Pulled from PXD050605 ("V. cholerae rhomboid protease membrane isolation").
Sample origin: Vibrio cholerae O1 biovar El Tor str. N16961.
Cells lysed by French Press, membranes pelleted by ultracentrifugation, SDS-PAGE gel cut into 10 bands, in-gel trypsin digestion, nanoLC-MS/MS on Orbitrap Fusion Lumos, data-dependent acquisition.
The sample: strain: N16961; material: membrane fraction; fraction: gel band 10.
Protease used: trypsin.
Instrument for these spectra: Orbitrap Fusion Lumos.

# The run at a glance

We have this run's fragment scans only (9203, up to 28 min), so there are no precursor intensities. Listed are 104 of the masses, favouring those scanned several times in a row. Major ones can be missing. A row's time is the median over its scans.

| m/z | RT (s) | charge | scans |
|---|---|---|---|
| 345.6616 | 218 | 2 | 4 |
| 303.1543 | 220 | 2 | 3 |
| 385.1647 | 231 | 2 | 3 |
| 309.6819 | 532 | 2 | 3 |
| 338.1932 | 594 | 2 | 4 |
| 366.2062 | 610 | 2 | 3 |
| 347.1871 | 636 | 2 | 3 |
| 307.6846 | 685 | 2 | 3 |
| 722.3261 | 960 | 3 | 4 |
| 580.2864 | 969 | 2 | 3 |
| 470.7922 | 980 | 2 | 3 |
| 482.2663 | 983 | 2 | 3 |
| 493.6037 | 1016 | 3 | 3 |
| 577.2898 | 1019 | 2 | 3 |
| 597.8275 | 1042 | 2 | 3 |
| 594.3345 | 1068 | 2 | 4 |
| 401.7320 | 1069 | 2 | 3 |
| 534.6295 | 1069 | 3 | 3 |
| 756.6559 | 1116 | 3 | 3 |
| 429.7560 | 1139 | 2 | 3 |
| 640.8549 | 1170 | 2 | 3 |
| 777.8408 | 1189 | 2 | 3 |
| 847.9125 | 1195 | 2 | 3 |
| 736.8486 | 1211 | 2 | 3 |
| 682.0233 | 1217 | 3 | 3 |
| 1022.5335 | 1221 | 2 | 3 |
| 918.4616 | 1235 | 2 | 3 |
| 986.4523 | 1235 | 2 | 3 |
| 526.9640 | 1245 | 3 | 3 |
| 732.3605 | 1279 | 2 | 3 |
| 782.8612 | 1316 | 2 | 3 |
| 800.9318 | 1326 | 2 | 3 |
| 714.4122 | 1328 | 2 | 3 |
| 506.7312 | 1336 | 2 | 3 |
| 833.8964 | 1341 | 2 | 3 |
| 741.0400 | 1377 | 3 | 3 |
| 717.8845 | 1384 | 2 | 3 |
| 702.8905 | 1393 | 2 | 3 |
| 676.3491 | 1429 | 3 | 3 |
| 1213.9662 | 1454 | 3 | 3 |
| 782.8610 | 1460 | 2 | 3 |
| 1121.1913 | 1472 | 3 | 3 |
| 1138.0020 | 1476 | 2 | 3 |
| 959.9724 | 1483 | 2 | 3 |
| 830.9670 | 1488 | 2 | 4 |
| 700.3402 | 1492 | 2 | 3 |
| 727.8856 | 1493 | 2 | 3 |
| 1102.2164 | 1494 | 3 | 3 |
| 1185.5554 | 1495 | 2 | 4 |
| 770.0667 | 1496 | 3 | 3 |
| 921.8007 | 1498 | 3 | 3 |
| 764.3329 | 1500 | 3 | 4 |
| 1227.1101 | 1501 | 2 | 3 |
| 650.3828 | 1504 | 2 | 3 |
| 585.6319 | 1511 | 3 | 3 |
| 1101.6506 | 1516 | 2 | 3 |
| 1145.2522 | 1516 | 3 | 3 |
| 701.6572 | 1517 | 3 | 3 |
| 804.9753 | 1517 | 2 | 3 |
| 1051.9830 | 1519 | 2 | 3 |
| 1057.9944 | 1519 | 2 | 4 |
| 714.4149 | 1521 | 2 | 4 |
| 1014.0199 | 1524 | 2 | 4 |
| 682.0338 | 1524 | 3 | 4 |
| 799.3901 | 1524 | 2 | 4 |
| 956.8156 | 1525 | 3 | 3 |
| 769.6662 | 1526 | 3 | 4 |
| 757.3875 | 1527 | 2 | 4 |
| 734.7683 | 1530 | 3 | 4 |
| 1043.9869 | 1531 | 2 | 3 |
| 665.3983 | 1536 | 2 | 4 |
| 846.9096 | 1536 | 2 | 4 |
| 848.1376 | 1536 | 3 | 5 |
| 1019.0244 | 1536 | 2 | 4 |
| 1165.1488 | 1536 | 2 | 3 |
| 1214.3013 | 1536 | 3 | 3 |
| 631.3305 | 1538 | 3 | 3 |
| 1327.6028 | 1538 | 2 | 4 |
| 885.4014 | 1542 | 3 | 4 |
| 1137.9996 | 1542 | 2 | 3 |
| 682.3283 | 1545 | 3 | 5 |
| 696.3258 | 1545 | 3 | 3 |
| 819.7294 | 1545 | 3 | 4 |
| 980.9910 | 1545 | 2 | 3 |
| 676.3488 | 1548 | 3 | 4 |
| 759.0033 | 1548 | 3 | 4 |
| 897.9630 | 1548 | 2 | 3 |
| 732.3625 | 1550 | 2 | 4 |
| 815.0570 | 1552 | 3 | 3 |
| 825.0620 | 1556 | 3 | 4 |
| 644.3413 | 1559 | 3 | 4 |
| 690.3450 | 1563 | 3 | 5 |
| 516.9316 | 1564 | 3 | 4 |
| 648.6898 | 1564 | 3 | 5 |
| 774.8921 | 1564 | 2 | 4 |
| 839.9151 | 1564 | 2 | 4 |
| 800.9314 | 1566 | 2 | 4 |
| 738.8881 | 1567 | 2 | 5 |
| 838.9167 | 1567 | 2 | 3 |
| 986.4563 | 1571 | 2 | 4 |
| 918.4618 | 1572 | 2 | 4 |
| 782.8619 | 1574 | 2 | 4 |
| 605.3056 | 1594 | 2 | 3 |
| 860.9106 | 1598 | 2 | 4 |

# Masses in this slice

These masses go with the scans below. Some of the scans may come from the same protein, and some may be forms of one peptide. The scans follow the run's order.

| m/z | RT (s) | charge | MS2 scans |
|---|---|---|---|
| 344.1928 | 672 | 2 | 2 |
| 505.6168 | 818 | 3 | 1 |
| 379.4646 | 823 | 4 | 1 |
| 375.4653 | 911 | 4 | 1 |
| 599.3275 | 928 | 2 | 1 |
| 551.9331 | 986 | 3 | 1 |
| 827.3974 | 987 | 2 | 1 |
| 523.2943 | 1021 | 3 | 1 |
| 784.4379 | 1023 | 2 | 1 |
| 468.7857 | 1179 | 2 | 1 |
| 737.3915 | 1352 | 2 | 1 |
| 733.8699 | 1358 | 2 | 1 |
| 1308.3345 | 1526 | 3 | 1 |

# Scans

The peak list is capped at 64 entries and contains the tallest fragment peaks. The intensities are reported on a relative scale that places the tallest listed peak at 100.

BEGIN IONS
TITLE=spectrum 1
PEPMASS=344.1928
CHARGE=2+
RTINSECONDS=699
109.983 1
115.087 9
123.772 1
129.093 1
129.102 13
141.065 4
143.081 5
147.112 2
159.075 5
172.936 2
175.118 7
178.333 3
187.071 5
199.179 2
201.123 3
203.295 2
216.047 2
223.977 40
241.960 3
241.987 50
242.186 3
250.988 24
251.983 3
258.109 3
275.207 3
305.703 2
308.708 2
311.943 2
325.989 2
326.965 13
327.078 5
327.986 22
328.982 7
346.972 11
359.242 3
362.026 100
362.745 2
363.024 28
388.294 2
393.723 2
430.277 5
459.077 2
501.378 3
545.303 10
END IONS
Assigned peaks:
  175.118 y1+ +R
  359.242 y3+ +LA
  430.277 y4+ +A
  545.303 y5+ +D
  143.081 b2+ +AA
  258.109 b3+ +D
  115.087 a2+
Putative peptide: AADALAR - very likely

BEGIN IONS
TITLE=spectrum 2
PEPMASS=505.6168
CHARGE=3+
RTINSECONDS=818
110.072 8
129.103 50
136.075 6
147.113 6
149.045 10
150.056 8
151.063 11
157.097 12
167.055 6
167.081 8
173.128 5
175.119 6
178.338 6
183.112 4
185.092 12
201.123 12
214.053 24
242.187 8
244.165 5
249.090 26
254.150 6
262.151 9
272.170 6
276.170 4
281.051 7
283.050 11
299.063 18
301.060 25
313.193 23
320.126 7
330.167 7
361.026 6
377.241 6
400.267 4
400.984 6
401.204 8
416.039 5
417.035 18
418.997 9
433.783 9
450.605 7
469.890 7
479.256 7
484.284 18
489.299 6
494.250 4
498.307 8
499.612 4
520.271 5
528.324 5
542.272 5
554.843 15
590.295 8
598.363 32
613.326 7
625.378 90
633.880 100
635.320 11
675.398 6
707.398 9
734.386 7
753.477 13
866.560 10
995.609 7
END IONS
Assigned peaks:
  175.119 y1+ +R
  272.170 y2+ +P
  400.267 y3+ +K
  528.324 y4+ +Q
  625.378 y5+ +P
  313.193 y5++
  753.477 y6+ +K
  377.241 y6++
  866.560 y7+ +L
  433.783 y7++
  995.609 y8+ +E
  498.307 y8++
  554.843 y9++ +L
  598.363 y10++ +S
  633.880 y11++ +A
  707.398 y12++ +M[Oxidation]
  249.090 b2+ +TM[Oxidation]
  320.126 b3+ +A
  489.299 y8-H2O++
  675.398 y12-CH4SO++
  185.092 b2-CH4SO+
  613.326 b11-H2O++
  484.284 p-CH4SO+++
  499.612 p-H2O+++
  173.128 int SL-CO
  183.112 int SL-H2O
  201.123 int SL
  242.187 int LK
  330.167 int SLE
  401.204 int ASLE
Putative peptide: TM[Oxidation]ASLELKPQKPR - near certain

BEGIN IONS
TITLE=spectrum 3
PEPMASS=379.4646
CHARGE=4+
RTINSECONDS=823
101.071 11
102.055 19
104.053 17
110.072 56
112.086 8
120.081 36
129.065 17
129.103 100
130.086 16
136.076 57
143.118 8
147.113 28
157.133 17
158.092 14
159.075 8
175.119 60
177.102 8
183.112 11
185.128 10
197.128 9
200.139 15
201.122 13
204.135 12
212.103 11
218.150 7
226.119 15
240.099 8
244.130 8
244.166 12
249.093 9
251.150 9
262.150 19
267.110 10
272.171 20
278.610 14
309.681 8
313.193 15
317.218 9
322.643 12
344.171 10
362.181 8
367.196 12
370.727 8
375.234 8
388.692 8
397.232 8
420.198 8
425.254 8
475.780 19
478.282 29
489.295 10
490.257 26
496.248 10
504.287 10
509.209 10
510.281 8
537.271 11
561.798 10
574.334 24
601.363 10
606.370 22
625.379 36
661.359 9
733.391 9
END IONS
The same neutral mass as scan 2, in a different charge state and at about the same time. Shared peaks include scan 2's b2+, y1+, y2+, y5+ and y5++.
Assigned peaks:
  175.119 y1+ +R
  272.171 y2+ +P
  625.379 y5+ +PQK
  313.193 y5++
  249.093 b2+ +TM[Oxidation]
  158.092 y1-NH3+
  489.295 y8-H2O++
  101.071 immonium Q
  102.055 immonium E
  104.053 immonium M
  112.086 immonium R-NH3
Putative peptide: TM[Oxidation]ASLELKPQKPR - very likely

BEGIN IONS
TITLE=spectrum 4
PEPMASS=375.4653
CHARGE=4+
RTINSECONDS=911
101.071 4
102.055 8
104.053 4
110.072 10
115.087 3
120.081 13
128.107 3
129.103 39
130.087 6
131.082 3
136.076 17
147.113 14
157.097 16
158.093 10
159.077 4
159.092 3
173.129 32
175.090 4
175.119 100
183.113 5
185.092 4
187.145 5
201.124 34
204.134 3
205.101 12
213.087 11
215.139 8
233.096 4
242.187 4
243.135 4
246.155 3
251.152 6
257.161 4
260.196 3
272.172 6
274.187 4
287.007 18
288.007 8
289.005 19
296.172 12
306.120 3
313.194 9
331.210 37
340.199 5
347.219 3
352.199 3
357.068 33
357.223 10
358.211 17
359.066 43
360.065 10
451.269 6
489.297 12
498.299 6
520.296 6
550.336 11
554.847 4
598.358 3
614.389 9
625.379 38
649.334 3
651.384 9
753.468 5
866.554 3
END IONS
Compared with scan 2, this peptide measures about 16.00 Da lighter. Shared peaks include that scan's y2+, y5+, y5++, y6+, y7+, y8++, y9++ and y10++. Shifted by that mass: that scan's b2+ to 233.096.
Assigned peaks:
  175.119 y1+ +R
  272.172 y2+ +P
  625.379 y5+ +PQK
  313.194 y5++
  753.468 y6+ +K
  866.554 y7+ +L
  498.299 y8++ +E
  554.847 y9++ +L
  598.358 y10++ +S
  233.096 b2+ +TM
  158.093 y1-NH3+
  489.297 y8-H2O++
  205.101 a2+
  451.269 int PQKP
  101.071 immonium Q
  102.055 immonium E
  104.053 immonium M
Putative peptide: TMASLELKPQKPR - near certain

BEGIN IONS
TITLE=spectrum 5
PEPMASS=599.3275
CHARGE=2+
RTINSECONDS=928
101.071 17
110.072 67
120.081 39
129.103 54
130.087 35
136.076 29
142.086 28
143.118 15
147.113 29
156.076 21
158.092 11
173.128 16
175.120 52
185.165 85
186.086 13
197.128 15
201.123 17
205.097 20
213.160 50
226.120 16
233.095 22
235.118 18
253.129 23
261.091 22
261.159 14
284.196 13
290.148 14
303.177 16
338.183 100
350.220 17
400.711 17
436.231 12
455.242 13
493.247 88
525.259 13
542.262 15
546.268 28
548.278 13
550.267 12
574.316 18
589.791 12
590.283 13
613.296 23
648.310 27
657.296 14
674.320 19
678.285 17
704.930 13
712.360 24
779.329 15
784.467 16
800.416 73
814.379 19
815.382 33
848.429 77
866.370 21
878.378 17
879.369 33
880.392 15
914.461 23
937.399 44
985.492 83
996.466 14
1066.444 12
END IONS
Assigned peaks:
  147.113 y1+ +K
  261.159 y2+ +N
  574.316 y5+ +LAE
  800.416 y7+ +PE
  400.711 y7++
  914.461 y8+ +N
  985.492 y9+ +A
  493.247 y9++
  213.160 b2+ +VL
  284.196 b3+ +A
  129.103 y1-H2O+
  130.087 y1-NH3+
  185.165 a2+
Putative peptide: VLANPELAENK - near certain

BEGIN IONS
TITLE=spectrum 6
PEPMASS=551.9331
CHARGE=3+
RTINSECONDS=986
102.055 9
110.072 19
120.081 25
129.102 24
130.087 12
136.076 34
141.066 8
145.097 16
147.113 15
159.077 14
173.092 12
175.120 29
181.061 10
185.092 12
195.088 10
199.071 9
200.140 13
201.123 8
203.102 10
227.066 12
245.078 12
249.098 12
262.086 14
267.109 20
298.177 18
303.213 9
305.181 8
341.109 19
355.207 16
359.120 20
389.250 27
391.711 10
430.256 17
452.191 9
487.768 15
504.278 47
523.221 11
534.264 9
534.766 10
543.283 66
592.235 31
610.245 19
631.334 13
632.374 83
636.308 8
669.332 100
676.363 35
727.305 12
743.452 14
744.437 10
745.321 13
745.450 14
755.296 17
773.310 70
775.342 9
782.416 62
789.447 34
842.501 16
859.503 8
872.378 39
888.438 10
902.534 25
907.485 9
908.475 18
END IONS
Assigned peaks:
  147.113 y1+ +K
  355.207 y3+ +HA
  669.332 y6+ +GQE
  782.416 y7+ +I
  391.711 y7++
  267.109 b2+ +EH
  610.245 b5+ +LDD
  773.310 b6+ +Y
  872.378 b7+ +V
  129.102 y1-H2O+
  130.087 y1-NH3+
  200.140 y2-H2O+
  201.123 y2-NH3+
  249.098 b2-H2O+
  592.235 b5-H2O+
  755.296 b6-H2O+
  102.055 a1+
  452.191 int GQEH
  110.072 immonium H
  136.076 immonium Y
Putative peptide: EHLDDYVIGQEHAK - near certain
Probable second peptide in the scan: TTLINSAVTGK, charge 2, m/z 552.82; its peaks: b2+ 203.102, y3+ 305.181, y7+ 676.363, y8+ 789.447, y9+ 902.534

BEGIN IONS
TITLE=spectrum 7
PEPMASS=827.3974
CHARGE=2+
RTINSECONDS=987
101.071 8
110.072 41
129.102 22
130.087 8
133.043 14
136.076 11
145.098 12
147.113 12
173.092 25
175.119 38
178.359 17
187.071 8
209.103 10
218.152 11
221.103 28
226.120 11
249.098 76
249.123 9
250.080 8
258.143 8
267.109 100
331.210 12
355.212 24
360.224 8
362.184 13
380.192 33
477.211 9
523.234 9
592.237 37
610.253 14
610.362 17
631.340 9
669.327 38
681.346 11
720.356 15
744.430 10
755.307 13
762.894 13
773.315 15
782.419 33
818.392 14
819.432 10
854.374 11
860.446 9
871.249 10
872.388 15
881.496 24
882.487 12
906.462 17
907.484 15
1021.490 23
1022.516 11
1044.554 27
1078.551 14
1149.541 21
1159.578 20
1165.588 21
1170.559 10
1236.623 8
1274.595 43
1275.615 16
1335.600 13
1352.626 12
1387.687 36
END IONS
Same neutral mass as scan 6, in a different charge state and at about the same time. Recurring here: scan 6's b2+, b5+, b6+, b7+, y1+, y3+, y6+ and y7+.
Assigned peaks:
  147.113 y1+ +K
  218.152 y2+ +A
  355.212 y3+ +H
  669.327 y6+ +GQE
  782.419 y7+ +I
  881.496 y8+ +V
  1044.554 y9+ +Y
  1159.578 y10+ +D
  1274.595 y11+ +D
  1387.687 y12+ +L
  762.894 y13++ +H
  267.109 b2+ +EH
  380.192 b3+ +L
  610.253 b5+ +DD
  773.315 b6+ +Y
  872.388 b7+ +V
  1170.559 b10+ +IGQ
  129.102 y1-H2O+
  130.087 y1-NH3+
  249.098 b2-H2O+
  362.184 b3-H2O+
  477.211 b4-H2O+
  592.237 b5-H2O+
  755.307 b6-H2O+
  854.374 b7-H2O+
  818.392 p-H2O++
  209.103 int HA
  101.071 immonium Q
  110.072 immonium H
  136.076 immonium Y
Putative peptide: EHLDDYVIGQEHAK - near certain

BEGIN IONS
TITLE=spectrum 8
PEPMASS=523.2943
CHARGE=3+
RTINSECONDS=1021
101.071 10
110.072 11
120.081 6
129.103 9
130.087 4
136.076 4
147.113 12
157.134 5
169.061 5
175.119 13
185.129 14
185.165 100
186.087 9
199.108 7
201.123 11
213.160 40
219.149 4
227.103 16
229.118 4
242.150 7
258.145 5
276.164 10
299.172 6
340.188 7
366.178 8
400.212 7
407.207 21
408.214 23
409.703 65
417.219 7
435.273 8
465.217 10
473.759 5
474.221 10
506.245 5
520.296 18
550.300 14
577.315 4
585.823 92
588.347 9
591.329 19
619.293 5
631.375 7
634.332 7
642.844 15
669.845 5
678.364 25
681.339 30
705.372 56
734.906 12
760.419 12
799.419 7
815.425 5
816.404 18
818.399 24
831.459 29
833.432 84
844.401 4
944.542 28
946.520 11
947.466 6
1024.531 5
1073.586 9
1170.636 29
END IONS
Compared with scan 5, the neutral mass is about 370.22 Da heavier. The peaks in common include scan 5's b2+ and y1+. Moved by the same mass, divided by the ion's charge: scan 5's y2+ to 631.375 (y5+ here), y5+ to 944.542 (y8+ here), y7+ to 1170.636 (y10+ here), y7++ to 585.823 (y10++ here), y9++ to 678.364 (y12++ here).
Assigned peaks:
  147.113 y1+ +K
  631.375 y5+
  760.419 y6+ +E
  831.459 y7+ +A
  944.542 y8+ +L
  1073.586 y9+ +E
  1170.636 y10+ +P
  585.823 y10++
  642.844 y11++ +N
  678.364 y12++ +A
  734.906 y13++ +L
  213.160 b2+ +VL
  129.103 y1-H2O+
  130.087 y1-NH3+
  258.145 y2-H2O+
  577.315 y10-NH3++
  634.332 y11-NH3++
  669.845 y12-NH3++
  185.165 a2+
  157.134 int LA-CO
  185.129 int LA
  186.087 int AN
  199.108 int PE-CO
  227.103 int PE
  299.172 int LAN
  340.188 int PEL
Putative peptide: VLANPELAENKLEK - near certain
Probable second peptide in the scan: VEHMDFIR, charge 2, m/z 523.76; its peaks: y1+ 175.119, b2+ 229.118, b3+ 366.178, y3+ 435.273, y4+ 550.300, y5+ 681.339, y6+ 818.399

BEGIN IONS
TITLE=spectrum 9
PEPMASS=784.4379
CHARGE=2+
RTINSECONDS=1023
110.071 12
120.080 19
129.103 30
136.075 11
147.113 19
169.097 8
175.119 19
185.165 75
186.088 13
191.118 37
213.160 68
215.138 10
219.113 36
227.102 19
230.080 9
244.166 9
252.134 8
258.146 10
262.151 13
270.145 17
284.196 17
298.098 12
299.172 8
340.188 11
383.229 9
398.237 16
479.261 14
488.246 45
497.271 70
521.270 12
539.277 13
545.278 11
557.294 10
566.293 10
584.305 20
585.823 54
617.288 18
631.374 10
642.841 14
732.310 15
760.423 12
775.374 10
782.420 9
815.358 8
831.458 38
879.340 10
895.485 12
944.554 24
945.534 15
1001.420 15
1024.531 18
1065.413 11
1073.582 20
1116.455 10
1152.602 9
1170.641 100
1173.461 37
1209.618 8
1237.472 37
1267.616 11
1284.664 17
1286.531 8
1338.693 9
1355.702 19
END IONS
The same neutral mass as scan 8, in a different charge state and at about the same time. Shared peaks include scan 8's y5+, y6+, y7+, y8+, y9+, y10+, y10++ and y11++.
Assigned peaks:
  147.113 y1+ +K
  631.374 y5+
  760.423 y6+ +E
  831.458 y7+ +A
  944.554 y8+ +L
  1073.582 y9+ +E
  1170.641 y10+ +P
  585.823 y10++
  1284.664 y11+ +N
  642.841 y11++
  1355.702 y12+ +A
  213.160 b2+ +VL
  284.196 b3+ +A
  398.237 b4+ +N
  129.103 y1-H2O+
  258.146 y2-H2O+
  1338.693 y12-NH3+
  185.165 a2+
  186.088 int AN
  227.102 int PE
  299.172 int LAN
  340.188 int PEL
Putative peptide: VLANPELAENKLEK - near certain

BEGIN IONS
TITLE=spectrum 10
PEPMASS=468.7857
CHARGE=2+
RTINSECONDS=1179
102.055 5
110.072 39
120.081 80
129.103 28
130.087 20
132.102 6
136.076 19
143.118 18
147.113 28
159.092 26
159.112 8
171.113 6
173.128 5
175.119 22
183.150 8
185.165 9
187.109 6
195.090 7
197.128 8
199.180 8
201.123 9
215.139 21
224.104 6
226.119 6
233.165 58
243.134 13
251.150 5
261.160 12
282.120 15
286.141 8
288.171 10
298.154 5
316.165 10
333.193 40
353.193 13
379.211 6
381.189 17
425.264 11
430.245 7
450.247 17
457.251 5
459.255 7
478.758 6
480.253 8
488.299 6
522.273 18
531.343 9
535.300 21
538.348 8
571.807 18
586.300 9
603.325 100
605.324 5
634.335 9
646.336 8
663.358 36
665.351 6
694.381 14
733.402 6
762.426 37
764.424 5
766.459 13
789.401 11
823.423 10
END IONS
Assigned peaks:
  175.119 y1+ +R
  425.264 y3+ +LH
  538.348 y4+ +I
  766.459 y6+ +DL
  171.113 b2+ +GL
  286.141 b3+ +D
  143.118 a2+
  110.072 immonium H
Putative peptide: GLDLILHR - very likely

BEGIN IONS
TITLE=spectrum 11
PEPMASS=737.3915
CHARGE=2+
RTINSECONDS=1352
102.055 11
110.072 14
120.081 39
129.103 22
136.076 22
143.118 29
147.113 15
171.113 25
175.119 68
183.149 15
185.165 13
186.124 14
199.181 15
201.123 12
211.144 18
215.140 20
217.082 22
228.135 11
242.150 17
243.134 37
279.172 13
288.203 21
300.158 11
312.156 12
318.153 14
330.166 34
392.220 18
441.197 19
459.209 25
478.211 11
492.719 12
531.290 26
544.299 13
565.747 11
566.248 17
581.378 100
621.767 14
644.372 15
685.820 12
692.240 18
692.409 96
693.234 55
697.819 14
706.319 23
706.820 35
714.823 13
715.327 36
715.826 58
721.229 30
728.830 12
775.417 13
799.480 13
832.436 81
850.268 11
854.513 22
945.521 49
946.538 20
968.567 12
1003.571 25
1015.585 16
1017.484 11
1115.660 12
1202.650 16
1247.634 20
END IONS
Assigned peaks:
  175.119 y1+ +R
  531.290 y5+
  644.372 y6+ +I
  775.417 y7+ +M
  832.436 y8+ +G
  945.521 y9+ +I
  1202.650 y12+ +SGL
Putative peptide: GDVSGLIGMIGPTTR - near certain

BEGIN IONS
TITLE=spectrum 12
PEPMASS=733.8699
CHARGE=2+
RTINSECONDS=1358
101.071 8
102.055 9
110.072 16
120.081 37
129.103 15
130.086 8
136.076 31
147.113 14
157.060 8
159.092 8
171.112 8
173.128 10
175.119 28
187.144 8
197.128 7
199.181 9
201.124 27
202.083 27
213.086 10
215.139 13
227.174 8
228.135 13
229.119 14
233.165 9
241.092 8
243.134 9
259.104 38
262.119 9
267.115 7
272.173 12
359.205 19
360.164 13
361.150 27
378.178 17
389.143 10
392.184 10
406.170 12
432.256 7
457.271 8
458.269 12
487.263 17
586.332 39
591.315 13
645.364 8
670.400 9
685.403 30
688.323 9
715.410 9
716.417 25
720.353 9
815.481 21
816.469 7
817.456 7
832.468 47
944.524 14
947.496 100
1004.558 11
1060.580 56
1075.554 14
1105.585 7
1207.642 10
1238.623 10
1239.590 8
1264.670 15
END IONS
Assigned peaks:
  175.119 y1+ +R
  432.256 y4+ +SIG
  645.364 y6+ +NV
  716.417 y7+ +A
  815.481 y8+ +V
  944.524 y9+ +E
  1075.554 y10+ +M
  1238.623 y11+ +Y
  229.119 b2+ +DI
  392.184 b3+ +Y
  201.124 a2+
  102.055 immonium E
  136.076 immonium Y
Putative peptide: DIYMEVANVSIGR - near certain

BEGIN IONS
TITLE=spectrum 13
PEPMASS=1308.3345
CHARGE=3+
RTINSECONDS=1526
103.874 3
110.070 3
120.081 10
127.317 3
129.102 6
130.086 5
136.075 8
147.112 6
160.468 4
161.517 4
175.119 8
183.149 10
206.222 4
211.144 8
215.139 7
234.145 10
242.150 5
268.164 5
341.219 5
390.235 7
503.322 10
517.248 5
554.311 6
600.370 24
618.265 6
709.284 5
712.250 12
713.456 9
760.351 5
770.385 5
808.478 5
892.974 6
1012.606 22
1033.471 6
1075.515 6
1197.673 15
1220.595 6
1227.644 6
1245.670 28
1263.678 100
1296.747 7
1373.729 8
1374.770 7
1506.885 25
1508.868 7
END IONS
Assigned peaks: none made
Putative peptide: no reliable match

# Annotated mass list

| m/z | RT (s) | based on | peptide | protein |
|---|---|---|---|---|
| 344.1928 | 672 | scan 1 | AADALAR | Response regulator (Q9KMX7) |
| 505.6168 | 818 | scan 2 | TM[Oxidation]ASLELKPQKPR | Chemotaxis phosphatase CheX-like domain-containing protein (Q9KUY1) |
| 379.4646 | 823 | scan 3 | TM[Oxidation]ASLELKPQKPR | Chemotaxis phosphatase CheX-like domain-containing protein (Q9KUY1) |
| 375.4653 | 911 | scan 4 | TMASLELKPQKPR | Chemotaxis phosphatase CheX-like domain-containing protein (Q9KUY1) |
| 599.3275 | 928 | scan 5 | VLANPELAENK | Macrodomain Ori protein (Q9KKS9) |
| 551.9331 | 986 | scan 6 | EHLDDYVIGQEHAK | clpX |
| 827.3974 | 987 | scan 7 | EHLDDYVIGQEHAK | clpX |
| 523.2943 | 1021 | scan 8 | VLANPELAENKLEK | Macrodomain Ori protein (Q9KKS9) |
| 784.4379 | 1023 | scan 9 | VLANPELAENKLEK | Macrodomain Ori protein (Q9KKS9) |
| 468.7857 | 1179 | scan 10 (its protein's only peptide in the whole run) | GLDLILHR | Phospholipid/glycerol acyltransferase domain-containing protein (Q9KQN2) (rests on one peptide) |
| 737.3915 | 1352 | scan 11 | GDVSGLIGMIGPTTR | Chemotaxis phosphatase CheX-like domain-containing protein (Q9KUY1) |
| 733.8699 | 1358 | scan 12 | DIYMEVANVSIGR | Response regulator (Q9KMX7) |
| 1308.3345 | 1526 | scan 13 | unknown | - |

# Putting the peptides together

- Scans 1 and 12: 2 peptides of Response regulator (VC_A0189, Q9KMX7). These scans cover residues 142-161 of its 334 residues.
- Scans 2, 3, 4 and 11: 2 peptides of Chemotaxis phosphatase CheX-like domain-containing protein (VC_0377, Q9KUY1). These scans cover residues 19-31 and 40-54 of its 153 residues.
- Scans 5, 8 and 9: 2 peptides of Macrodomain Ori protein (VC_A1021, Q9KKS9). These scans cover residues 65-78 of its 119 residues.